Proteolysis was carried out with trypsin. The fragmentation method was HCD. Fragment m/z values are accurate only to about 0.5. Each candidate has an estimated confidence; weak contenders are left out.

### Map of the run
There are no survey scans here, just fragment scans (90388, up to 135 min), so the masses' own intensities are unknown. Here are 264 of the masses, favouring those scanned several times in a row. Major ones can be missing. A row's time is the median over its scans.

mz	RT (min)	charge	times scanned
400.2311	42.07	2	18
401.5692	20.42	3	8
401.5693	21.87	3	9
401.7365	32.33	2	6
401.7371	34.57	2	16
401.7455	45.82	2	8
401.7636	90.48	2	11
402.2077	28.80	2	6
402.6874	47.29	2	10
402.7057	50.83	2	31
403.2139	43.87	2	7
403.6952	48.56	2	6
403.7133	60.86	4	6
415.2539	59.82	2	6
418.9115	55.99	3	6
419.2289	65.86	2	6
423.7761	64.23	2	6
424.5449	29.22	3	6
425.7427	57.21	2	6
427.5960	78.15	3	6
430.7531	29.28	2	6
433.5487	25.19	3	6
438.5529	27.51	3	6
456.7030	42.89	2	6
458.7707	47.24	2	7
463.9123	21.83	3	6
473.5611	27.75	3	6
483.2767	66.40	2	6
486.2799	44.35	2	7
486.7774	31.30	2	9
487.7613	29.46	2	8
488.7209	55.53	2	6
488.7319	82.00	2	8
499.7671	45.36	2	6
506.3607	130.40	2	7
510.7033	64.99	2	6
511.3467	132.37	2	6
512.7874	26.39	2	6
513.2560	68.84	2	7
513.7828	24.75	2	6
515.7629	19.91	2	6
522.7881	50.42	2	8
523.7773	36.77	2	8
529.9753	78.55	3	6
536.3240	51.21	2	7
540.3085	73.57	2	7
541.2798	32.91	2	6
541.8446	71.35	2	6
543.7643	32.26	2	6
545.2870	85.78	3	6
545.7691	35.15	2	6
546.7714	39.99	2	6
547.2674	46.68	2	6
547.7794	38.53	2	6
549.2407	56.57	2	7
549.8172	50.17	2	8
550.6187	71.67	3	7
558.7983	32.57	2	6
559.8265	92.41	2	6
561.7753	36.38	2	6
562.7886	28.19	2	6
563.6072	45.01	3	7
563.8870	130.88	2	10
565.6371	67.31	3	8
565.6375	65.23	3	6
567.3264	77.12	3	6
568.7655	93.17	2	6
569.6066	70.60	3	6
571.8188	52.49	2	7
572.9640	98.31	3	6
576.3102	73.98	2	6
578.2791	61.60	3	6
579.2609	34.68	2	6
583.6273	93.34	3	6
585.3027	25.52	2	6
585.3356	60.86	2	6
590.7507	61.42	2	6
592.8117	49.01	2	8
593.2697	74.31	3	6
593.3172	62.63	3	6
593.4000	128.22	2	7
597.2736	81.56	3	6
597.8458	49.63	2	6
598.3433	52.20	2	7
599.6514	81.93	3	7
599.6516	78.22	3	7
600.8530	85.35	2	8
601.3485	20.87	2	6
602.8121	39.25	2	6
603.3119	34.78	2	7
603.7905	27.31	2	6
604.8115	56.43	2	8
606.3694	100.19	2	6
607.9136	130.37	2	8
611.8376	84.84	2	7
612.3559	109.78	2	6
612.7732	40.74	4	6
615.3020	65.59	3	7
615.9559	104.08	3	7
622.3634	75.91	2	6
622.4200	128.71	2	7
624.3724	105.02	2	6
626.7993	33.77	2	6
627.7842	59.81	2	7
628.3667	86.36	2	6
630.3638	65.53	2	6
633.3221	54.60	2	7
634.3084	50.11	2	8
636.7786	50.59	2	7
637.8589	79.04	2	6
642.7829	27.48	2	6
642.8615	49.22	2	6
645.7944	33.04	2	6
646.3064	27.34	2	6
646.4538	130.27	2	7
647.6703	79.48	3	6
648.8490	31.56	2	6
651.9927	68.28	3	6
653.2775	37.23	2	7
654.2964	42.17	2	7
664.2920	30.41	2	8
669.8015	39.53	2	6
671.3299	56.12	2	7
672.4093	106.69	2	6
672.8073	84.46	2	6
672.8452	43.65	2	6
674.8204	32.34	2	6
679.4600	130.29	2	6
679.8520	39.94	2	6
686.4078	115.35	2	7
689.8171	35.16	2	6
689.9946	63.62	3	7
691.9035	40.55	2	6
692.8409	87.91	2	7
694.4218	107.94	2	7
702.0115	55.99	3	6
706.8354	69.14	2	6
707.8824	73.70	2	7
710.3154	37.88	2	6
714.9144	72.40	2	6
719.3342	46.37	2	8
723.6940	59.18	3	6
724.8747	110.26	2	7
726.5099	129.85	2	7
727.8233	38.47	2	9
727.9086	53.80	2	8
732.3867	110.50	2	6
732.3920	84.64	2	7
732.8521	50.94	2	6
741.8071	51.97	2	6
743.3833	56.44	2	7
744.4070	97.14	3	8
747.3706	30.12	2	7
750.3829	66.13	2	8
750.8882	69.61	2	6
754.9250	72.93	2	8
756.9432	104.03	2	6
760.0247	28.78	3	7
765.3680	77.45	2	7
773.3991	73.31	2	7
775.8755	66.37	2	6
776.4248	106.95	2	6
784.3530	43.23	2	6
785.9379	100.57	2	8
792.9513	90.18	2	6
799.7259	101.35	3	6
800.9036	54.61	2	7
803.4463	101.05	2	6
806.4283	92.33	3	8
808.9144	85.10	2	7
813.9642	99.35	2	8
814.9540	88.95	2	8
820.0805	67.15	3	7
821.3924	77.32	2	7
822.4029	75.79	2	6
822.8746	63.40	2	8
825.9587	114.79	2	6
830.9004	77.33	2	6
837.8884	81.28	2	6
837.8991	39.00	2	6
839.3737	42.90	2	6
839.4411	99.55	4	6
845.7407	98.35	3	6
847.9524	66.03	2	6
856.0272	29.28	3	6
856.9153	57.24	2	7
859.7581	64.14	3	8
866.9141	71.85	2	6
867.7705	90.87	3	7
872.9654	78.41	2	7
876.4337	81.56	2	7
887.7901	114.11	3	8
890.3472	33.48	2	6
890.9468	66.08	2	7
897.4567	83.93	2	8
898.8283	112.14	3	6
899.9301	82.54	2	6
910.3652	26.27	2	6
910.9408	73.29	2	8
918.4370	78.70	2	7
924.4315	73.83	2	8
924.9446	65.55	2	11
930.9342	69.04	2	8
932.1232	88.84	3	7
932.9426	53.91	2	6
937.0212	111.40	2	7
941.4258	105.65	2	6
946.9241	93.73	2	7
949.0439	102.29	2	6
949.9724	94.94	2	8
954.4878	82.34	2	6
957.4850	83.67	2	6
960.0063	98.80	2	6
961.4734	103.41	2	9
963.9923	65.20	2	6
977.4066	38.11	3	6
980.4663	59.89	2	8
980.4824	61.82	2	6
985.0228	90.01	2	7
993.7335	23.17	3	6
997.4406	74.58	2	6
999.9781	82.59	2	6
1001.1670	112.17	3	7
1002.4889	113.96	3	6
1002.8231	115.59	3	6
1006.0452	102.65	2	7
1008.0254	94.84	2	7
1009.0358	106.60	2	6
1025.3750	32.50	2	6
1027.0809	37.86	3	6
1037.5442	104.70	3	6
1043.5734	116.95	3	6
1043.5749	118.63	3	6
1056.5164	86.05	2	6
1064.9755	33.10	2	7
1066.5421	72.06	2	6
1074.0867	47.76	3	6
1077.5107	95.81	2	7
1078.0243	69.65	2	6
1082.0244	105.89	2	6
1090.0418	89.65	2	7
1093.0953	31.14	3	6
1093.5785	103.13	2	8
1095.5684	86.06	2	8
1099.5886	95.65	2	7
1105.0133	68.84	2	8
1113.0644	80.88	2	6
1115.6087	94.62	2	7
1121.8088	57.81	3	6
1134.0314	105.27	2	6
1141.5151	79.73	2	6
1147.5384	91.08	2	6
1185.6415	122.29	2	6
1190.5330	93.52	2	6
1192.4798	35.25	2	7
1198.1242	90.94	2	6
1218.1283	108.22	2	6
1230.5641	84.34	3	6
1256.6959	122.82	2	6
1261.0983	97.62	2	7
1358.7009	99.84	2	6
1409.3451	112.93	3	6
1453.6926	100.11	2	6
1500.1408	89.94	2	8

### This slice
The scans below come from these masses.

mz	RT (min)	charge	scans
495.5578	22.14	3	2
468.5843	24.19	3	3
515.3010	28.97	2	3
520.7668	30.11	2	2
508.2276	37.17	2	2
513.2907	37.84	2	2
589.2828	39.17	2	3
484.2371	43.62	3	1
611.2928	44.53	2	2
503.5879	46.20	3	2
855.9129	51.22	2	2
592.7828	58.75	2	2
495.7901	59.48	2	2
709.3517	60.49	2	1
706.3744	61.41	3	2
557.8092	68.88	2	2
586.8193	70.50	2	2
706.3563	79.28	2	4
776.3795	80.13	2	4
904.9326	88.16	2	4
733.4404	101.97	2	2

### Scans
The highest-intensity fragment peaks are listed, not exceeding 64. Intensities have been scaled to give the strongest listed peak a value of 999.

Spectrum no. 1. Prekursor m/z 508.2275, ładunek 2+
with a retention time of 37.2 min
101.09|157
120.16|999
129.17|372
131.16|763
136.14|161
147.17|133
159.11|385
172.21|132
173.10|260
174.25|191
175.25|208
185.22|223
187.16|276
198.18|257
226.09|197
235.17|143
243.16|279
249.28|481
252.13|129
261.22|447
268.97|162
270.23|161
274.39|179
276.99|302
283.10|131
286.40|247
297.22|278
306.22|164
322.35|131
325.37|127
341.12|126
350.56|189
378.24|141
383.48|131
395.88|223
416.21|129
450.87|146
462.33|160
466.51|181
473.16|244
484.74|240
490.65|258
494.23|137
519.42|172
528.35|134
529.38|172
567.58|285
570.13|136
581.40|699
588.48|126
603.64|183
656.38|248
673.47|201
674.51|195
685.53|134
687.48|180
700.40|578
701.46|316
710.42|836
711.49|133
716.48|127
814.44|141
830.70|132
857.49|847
What it could be: {"SAFEDYQR": "98%"}
Matched peaks: y1 (175.25), y3 (466.51), y4 (581.40), y5 (710.42), y6 (857.49), b2 (159.11), b3 (306.22), a2 (131.16), immonium F (120.16), immonium Y (136.14), y5 isotope (711.49)

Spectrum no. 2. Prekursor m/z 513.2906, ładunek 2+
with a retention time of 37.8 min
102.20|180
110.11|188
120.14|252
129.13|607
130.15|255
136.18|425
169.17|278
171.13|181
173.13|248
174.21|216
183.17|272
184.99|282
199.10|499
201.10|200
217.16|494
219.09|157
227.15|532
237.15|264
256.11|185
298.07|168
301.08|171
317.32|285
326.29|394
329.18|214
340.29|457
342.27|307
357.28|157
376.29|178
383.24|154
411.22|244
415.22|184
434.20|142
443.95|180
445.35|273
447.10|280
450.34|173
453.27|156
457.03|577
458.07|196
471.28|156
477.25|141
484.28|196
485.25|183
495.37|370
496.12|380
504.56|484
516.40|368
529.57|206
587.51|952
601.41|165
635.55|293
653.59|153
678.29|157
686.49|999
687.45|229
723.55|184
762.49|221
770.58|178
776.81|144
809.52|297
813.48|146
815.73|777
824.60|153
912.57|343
What it could be: {"LPEVAAQAAR": "99%"}
Matched peaks: y3 (317.32), y4 (445.35), y5 (516.40), y6 (587.51), y7 (686.49), y9 (912.57), y9++ (457.03), b3 (340.29), b8-H2O (762.49), a2 (183.17), parent-H2O++ (504.56), y7 isotope (687.45)

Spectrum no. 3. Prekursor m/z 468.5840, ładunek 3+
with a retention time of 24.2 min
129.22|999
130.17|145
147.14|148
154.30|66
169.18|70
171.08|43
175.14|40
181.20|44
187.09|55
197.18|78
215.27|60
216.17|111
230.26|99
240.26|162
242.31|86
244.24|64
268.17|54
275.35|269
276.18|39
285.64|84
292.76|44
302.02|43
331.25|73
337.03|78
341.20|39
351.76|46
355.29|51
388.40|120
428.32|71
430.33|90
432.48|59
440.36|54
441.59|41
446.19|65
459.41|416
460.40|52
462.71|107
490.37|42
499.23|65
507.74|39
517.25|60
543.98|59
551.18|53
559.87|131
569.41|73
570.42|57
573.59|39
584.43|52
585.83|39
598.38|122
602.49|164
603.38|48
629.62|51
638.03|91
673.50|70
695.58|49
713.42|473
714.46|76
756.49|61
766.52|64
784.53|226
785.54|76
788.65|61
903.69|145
What it could be: {"ASVGVQSLDDATLK": "30%", "something unlisted": "70%"}
Matched peaks: y1 (147.14), y7++ (388.40), y1-H2O (129.22), y2-H2O (242.31), b3-H2O (240.26), a3 (230.26), parent-H2O+++ (462.71)

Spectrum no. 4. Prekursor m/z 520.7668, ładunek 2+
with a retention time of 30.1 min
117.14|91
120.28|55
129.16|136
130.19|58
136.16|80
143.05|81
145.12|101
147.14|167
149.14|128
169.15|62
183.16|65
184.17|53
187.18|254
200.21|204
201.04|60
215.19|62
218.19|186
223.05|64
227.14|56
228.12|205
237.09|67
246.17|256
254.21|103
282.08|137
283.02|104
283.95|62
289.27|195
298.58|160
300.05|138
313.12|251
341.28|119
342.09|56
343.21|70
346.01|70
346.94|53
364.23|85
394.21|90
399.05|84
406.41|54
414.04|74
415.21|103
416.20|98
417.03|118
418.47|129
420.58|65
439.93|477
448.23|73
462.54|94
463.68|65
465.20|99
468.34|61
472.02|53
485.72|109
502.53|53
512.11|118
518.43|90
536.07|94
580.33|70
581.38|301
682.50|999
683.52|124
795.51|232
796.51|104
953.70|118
What it could be: {"SGTLTYEAAK": "99%"}
Matched peaks: y1 (147.14), y3 (289.27), y5 (581.38), y6 (682.50), y7 (795.51), y9 (953.70), b2 (145.12), b3 (246.17), y1-H2O (129.16), y2-H2O (200.21), y8-H2O++ (439.93), y9-H2O++ (468.34), b3-H2O (228.12), b4-H2O (341.28), a2 (117.14), y2 or a3 (218.19), parent-H2O++ (512.11), immonium Y (136.16), y6 isotope (683.52), y7 isotope (796.51)

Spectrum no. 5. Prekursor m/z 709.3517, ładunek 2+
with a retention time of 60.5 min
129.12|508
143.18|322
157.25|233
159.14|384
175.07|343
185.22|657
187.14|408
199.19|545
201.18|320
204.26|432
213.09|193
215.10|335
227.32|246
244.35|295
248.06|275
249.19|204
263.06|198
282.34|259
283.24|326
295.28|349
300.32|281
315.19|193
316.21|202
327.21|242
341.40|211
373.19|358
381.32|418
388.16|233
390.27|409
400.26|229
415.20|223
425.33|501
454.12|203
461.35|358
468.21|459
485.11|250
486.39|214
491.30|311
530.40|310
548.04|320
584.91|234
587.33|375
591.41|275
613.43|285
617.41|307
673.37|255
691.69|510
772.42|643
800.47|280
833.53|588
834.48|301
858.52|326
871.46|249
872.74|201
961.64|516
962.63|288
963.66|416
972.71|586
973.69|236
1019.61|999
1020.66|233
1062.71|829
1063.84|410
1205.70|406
What it could be: {"VLSVGEDQEAWGK": "99%"}
Matched peaks: y2 (204.26), y3 (390.27), y4 (461.35), y7 (833.53), y9 (1019.61), y11 (1205.70), b3 (300.32), b3-H2O (282.34), b4-H2O (381.32), a2 (185.22), immonium W (159.14), y7 isotope (834.48), y9 isotope (1020.66)

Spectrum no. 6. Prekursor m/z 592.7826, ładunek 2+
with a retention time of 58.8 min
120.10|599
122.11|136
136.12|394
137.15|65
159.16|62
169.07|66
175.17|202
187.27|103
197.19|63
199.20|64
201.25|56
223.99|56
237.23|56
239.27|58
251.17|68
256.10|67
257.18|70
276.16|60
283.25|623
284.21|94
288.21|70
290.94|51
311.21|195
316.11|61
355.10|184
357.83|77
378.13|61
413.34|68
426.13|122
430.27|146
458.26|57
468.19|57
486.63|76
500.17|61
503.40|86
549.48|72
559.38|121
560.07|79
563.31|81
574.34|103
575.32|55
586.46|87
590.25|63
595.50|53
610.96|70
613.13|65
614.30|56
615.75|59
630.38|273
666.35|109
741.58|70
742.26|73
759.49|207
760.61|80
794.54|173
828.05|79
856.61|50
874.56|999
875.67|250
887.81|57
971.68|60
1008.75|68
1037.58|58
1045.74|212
What it could be: {"FYDEAEAALR": "99%"}
Matched peaks: y1 (175.17), y2 (288.21), y4 (430.27), y5 (559.38), y6 (630.38), y7 (759.49), y8 (874.56), y9 (1037.58), b2 (311.21), b3 (426.13), y4-NH3 (413.34), a2 (283.25), immonium Y (136.12), y7 isotope (760.61), y8 isotope (875.67)

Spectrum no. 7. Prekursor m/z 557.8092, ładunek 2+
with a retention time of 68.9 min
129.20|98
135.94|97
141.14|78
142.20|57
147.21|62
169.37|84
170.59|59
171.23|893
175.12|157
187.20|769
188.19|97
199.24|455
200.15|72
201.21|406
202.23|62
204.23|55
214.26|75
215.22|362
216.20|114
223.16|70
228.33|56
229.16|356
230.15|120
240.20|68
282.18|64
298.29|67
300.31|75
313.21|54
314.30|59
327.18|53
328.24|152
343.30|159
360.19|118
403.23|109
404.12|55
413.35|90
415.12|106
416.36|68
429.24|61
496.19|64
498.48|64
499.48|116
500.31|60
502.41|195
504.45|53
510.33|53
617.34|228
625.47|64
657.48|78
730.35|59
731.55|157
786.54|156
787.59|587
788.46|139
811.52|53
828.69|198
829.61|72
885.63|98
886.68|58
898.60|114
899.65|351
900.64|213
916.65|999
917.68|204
What it could be: {"VVEGLDVLDR": "99%"}
Matched peaks: y1 (175.12), y3 (403.23), y4 (502.41), y5 (617.34), y6 (730.35), y7 (787.59), y8 (916.65), b2 (199.24), b3 (328.24), b5 (498.48), y8-H2O (898.60), y9-H2O++ (499.48), a2 (171.23), a3 (300.31), y7 isotope (788.46), y8 isotope (917.68)

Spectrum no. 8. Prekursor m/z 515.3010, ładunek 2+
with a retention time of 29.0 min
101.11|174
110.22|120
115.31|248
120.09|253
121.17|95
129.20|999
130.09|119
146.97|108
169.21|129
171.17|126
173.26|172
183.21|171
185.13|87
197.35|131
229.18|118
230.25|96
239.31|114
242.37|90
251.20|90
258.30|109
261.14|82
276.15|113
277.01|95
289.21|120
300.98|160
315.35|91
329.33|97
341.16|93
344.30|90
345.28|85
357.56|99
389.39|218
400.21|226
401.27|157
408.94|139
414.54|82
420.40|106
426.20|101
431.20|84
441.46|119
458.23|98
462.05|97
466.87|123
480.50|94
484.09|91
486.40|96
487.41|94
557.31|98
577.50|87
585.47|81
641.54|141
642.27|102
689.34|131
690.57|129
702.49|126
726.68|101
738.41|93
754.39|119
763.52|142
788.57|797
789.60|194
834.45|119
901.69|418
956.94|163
What it could be: {"KLVNADIEK": "99%"}
Matched peaks: y2 (276.15), y3 (389.39), y6 (689.34), y7 (788.57), y8 (901.69), b2 (242.37), b6 (641.54), y1-H2O (129.20), y2-H2O (258.30), y4-H2O (486.40), y7 isotope (789.60)

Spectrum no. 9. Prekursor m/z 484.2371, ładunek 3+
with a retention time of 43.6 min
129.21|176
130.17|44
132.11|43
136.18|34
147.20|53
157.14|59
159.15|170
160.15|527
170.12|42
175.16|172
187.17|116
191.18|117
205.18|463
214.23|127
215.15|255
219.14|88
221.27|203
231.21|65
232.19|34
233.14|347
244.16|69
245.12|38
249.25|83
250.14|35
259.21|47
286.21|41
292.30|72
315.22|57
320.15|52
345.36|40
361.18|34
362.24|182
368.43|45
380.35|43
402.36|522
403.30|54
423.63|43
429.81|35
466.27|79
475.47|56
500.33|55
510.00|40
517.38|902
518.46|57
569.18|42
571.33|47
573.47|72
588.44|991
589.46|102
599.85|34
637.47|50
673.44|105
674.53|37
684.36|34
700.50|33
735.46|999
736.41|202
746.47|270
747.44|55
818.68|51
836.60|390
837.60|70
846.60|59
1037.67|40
What it could be: {"AGWVYKPTDEER": "90%"}
Matched peaks: y1 (175.16), y6 (746.47), y8 (1037.67), y9++ (569.18), b2 (129.21), b3 (315.22), b9++ (510.00), immonium Y (136.18), immonium W (159.15), y6 isotope (747.44)

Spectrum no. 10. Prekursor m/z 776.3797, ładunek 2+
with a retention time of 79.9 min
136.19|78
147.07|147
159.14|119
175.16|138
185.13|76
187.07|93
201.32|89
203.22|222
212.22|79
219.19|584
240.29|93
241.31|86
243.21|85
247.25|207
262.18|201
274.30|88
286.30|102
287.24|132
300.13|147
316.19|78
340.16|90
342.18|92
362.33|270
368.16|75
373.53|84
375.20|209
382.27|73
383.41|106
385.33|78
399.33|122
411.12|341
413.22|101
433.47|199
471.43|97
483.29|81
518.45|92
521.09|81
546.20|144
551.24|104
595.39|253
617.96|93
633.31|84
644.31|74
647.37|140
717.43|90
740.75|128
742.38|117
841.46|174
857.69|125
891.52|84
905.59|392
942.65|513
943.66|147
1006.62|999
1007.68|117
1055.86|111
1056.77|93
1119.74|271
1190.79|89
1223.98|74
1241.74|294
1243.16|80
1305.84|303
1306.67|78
What it could be: {"FVDALTYM(ox)GYTVR": "99%"}
Matched peaks: y1 (175.16), y2 (274.30), y3 (375.20), y5 (595.39), y6 (742.38), y7 (905.59), y8 (1006.62), y9 (1119.74), y10 (1190.79), y11 (1305.84), b2 (247.25), b3 (362.33), b4 (433.47), b5 (546.20), b6 (647.37), y11-H2O++ (644.31), a2 (219.19), a5 (518.45), immonium Y (136.19), y8 isotope (1007.68), y11 isotope (1306.67)

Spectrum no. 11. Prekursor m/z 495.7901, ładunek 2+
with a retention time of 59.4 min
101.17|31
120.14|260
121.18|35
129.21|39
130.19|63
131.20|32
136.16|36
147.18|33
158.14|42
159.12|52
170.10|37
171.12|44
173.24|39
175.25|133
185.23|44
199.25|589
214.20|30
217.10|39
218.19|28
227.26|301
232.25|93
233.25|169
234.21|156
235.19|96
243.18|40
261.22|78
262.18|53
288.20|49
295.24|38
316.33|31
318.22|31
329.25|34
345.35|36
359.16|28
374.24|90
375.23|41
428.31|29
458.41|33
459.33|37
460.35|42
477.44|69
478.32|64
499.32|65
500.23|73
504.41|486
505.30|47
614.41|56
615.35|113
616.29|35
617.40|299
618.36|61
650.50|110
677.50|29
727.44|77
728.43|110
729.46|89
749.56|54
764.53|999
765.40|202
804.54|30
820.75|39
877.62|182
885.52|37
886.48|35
What it could be: {"IIFIGNASR": "99%"}
Matched peaks: y1 (175.25), y5 (504.41), y6 (617.40), y7 (764.53), y8 (877.62), b2 (227.26), b3 (374.24), y1-NH3 (158.14), y3-NH3 (316.33), a2 (199.25), immonium F (120.14), y5 isotope (505.30), y6 isotope (618.36), y7 isotope (765.40)

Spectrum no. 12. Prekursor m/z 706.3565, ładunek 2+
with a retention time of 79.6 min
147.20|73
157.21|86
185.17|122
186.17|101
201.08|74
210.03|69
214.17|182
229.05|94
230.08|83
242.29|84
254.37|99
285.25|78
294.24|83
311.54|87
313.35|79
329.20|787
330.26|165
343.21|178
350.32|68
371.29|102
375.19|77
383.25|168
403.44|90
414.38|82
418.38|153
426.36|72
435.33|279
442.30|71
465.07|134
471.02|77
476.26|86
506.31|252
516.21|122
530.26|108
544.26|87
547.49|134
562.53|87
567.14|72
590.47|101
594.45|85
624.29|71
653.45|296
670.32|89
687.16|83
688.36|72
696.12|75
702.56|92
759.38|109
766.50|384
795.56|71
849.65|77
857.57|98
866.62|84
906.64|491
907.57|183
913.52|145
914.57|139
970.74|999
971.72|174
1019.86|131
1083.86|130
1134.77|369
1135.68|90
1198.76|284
What it could be: {"VNDLGFIM(ox)APYR": "99%"}
Matched peaks: y3 (435.33), y4 (506.31), y5 (653.45), y6 (766.50), y7 (913.52), y8 (970.74), y10 (1198.76), b2 (214.17), b3 (329.20), b4 (442.30), b7 (759.38), b8 (906.64), y1-H2O (157.21), y3-NH3 (418.38), a4 (414.38), b8 isotope (907.57), y8 isotope (971.72)

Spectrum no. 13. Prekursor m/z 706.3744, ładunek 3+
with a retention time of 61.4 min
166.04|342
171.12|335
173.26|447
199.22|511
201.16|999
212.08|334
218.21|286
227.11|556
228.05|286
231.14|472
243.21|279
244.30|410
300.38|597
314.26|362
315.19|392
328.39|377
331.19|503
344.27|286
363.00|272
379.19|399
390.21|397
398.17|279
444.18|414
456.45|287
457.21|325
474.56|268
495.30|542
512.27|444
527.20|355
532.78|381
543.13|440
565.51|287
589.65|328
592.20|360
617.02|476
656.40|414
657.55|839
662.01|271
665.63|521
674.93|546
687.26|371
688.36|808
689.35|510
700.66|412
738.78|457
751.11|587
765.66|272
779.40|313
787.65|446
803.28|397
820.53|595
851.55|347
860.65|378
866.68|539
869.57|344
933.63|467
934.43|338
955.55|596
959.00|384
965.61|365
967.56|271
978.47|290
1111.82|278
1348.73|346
What it could be: {"SLVVM(ox)ATGGTGGHIYPAVATAK": "90%"}
Matched peaks: y2 (218.21), y4 (390.21), y7 (657.55), y8 (820.53), y16++ (751.11), y20++ (959.00), b2 (201.16), b3 (300.38), b16++ (779.40), a2 (173.26), y9 or b10 (933.63)

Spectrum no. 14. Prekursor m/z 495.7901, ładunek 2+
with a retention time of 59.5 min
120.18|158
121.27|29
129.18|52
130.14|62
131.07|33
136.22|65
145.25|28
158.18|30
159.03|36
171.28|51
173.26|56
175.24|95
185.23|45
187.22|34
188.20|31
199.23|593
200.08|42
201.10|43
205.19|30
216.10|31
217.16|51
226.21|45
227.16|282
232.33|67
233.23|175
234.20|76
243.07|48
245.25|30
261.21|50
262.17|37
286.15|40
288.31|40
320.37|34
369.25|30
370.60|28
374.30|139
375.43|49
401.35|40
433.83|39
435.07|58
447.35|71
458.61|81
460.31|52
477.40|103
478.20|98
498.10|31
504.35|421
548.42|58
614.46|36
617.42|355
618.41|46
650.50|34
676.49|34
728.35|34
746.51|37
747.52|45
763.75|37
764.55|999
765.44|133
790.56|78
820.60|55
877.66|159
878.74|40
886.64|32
The same precursor as scan 11 and at about the same time. Recurring here: that scan's b2, b3, y1, y5, y6, y7 and y8.
What it could be: {"IIFIGNASR": "99%"}
Matched peaks: y1 (175.24), y4 (447.35), y5 (504.35), y6 (617.42), y7 (764.55), y8 (877.66), b2 (227.16), b3 (374.30), y1-NH3 (158.18), y2-NH3 (245.25), y7-H2O (746.51), y7-NH3 (747.52), a2 (199.23), immonium F (120.18), b3 isotope (375.43), y6 isotope (618.41), y7 isotope (765.44), y8 isotope (878.74)

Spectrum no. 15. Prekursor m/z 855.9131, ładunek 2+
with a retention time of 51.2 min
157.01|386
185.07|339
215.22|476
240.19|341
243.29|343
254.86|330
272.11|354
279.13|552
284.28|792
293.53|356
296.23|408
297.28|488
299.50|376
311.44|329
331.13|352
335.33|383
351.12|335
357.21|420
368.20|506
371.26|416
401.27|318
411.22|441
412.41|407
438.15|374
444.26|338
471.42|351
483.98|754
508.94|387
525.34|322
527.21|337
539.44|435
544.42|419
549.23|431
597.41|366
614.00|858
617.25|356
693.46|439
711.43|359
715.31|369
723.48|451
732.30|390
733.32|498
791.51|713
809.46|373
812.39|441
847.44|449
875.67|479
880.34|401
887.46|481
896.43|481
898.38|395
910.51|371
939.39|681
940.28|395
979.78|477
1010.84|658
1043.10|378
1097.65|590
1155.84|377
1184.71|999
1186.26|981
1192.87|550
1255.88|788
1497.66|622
What it could be: {"ELAAAASSADEGASVAYK": "90%"}
Matched peaks: y9 (939.39), y10 (1010.84), y11 (1097.65), y12 (1184.71), y13 (1255.88), y17++ (791.51), b2 (243.29), b6 (527.21), b10 (887.46), b3-H2O (296.23), a2 (215.22), y9 isotope (940.28)

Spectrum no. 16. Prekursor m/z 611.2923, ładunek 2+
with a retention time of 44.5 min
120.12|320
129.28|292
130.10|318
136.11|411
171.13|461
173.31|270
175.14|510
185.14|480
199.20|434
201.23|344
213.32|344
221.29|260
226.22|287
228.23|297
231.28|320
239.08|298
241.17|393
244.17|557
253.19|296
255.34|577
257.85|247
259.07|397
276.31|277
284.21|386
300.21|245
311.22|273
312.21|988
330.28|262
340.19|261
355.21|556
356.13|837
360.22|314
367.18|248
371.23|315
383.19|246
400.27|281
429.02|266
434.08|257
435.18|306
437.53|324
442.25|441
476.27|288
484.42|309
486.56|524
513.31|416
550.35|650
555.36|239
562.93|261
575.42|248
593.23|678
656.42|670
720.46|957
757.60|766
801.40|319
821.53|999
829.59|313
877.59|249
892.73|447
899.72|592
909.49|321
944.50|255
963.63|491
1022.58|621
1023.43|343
What it could be: {"EEAATGLDIM(ox)R": "99%"}
Matched peaks: y1 (175.14), y3 (435.18), y4 (550.35), y6 (720.46), y7 (821.53), y8 (892.73), y9 (963.63), b2 (259.07), b3 (330.28), b2-H2O (241.17), b3-H2O (312.21), b4-H2O (383.19), a2 (231.28)

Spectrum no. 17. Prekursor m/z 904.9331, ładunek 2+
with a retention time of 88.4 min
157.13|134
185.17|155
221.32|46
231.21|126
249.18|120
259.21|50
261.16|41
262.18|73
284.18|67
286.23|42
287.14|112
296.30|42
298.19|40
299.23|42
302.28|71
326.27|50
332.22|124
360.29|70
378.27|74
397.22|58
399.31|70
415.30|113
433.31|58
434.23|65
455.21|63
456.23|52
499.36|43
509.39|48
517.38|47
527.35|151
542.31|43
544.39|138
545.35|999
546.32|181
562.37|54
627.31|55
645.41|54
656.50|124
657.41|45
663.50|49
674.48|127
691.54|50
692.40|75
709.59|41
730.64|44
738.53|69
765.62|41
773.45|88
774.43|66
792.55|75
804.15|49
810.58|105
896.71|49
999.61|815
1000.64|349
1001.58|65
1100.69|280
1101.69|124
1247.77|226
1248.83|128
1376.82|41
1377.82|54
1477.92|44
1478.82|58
What it could be: {"ALFTEFTPEVEPGEDK": "99%"}
Matched peaks: y2 (262.18), y5 (545.35), y6 (674.48), y7 (773.45), y9 (999.61), y10 (1100.69), y11 (1247.77), y12 (1376.82), y13 (1477.92), b2 (185.17), b3 (332.22), b4 (433.31), b5 (562.37), b6 (709.59), b7 (810.58), y5-H2O (527.35), y6-H2O (656.50), b4-H2O (415.30), b5-H2O (544.39), b6-H2O (691.54), b7-H2O (792.55), a2 (157.13), y5 isotope (546.32), y9 isotope (1000.64), y10 isotope (1101.69), y11 isotope (1248.83)

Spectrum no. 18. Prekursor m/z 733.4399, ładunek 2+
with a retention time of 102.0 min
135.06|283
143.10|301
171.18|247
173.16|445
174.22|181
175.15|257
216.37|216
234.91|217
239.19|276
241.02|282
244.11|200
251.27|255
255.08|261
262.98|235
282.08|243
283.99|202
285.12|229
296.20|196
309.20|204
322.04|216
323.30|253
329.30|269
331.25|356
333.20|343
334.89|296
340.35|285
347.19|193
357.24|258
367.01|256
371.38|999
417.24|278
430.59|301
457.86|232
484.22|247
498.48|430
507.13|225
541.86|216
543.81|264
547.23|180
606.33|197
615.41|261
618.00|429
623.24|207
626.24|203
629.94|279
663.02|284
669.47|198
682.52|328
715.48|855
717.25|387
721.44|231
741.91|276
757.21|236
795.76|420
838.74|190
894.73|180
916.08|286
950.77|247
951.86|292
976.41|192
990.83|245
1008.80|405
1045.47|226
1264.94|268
What it could be: {"LGEGTGGVLALPLLR": "99%"}
Matched peaks: y1 (175.15), y4 (498.48), y6 (682.52), y7 (795.76), y8 (894.73), y9 (951.86), y10 (1008.80), b2 (171.18), b4 (357.24), b11-H2O (950.77), a2 (143.10), a4 (329.30)

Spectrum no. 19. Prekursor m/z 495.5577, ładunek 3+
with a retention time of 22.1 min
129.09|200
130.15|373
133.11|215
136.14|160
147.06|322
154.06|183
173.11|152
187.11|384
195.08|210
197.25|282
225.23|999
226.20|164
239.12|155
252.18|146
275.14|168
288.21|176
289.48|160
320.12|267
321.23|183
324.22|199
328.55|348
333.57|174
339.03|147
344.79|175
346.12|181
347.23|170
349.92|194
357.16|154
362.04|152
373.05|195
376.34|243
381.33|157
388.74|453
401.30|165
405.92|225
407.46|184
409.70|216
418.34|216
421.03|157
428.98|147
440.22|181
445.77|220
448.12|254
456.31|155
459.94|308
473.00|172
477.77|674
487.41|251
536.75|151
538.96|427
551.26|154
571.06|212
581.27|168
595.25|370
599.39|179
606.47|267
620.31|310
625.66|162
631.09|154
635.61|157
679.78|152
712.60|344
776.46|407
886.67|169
What it could be: {"SHVDC(cam)PGHADYVK": "99%"}
Matched peaks: y1 (147.06), y5 (595.25), y11++ (631.09), b2 (225.23), b3 (324.22), b5 (599.39), b8++ (445.77), b10++ (538.96), b11++ (620.31), y1-H2O (129.09), y10++ or b5-H2O (581.27), immonium Y (136.14)

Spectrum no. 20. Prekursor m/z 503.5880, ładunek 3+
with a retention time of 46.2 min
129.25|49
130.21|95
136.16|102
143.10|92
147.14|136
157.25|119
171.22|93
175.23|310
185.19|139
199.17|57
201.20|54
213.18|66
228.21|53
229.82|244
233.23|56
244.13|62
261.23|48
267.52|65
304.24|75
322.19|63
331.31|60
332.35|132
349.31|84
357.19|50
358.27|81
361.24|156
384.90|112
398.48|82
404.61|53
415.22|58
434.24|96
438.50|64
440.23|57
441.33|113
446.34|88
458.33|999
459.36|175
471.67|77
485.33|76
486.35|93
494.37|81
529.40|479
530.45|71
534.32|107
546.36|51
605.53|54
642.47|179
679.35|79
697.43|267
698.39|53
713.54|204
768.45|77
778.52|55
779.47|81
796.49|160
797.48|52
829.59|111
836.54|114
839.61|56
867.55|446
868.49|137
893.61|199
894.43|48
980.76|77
What it could be: {"PSHPDYVALAPADR": "99%"}
Matched peaks: y1 (175.23), y3 (361.24), y4 (458.33), y4++ (229.82), y5 (529.40), y6 (642.47), y7 (713.54), b2 (185.19), b3 (322.19), b5 (534.32), b6 (697.43), b6++ (349.31), b7 (796.49), b8 (867.55), b8++ (434.24), y4-H2O (440.23), y4-NH3 (441.33), b3-H2O (304.24), b6-H2O (679.35), b7-H2O (778.52), a2 or y1-H2O (157.25), immonium Y (136.16), y4 isotope (459.36), y5 isotope (530.45), b6 isotope (698.39), b7 isotope (797.48), b8 isotope (868.49)

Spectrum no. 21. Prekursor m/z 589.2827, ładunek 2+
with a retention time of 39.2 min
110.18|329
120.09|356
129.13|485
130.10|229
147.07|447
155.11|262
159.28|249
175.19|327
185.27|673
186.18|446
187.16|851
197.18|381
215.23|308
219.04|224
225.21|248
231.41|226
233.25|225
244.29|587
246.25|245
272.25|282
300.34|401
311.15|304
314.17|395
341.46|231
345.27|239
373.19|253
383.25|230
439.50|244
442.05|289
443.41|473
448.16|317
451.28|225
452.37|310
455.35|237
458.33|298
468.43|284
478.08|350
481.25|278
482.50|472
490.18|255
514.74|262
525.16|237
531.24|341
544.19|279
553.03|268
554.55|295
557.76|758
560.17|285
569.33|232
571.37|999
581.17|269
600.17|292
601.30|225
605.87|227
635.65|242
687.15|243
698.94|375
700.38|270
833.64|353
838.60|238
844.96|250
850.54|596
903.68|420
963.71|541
What it could be: {"LTLDTGEN(deam)GEK": "85%", "something unlisted": "15%"}
Matched peaks: y1 (147.07), y4 (448.16), y8 (850.54), y9 (963.71), y9++ (482.50), b2 (215.23), b4 (443.41), b2-H2O (197.18), a2 (187.16), a3 (300.34)

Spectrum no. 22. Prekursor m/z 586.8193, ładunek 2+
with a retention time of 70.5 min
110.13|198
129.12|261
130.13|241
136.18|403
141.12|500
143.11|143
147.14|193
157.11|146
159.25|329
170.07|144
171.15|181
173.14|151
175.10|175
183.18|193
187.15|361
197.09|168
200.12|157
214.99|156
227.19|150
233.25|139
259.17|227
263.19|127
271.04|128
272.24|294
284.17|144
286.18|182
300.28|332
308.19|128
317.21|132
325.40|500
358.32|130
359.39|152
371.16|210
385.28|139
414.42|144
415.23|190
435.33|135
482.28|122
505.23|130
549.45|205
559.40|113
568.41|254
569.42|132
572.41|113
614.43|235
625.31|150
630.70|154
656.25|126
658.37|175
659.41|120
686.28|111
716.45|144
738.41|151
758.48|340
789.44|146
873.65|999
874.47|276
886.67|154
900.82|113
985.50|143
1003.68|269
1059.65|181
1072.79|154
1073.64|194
What it could be: {"LWDAQVEALK": "98%"}
Matched peaks: y1 (147.14), y5 (559.40), y7 (758.48), y8 (873.65), y9 (1059.65), b2 (300.28), b3 (415.23), b5 (614.43), y1-H2O (129.12), a2 (272.24), immonium W (159.25), y8 isotope (874.47)

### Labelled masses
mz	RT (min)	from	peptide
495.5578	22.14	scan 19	SHVDC(cam)PGHADYVK
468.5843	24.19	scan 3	ASVGVQSLDDATLK (only a guess)
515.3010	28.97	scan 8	KLVNADIEK
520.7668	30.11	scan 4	SGTLTYEAAK
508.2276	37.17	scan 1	SAFEDYQR
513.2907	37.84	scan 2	LPEVAAQAAR
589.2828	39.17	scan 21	LTLDTGEN(deam)GEK
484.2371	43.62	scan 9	AGWVYKPTDEER
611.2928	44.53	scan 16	EEAATGLDIM(ox)R
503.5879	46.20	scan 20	PSHPDYVALAPADR
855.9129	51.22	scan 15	ELAAAASSADEGASVAYK
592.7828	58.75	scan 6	FYDEAEAALR
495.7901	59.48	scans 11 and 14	IIFIGNASR
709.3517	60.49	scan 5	VLSVGEDQEAWGK
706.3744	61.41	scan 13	SLVVM(ox)ATGGTGGHIYPAVATAK
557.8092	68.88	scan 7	VVEGLDVLDR
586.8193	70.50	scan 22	LWDAQVEALK
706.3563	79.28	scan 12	VNDLGFIM(ox)APYR
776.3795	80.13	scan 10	FVDALTYM(ox)GYTVR
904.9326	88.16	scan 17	ALFTEFTPEVEPGEDK
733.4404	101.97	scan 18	LGEGTGGVLALPLLR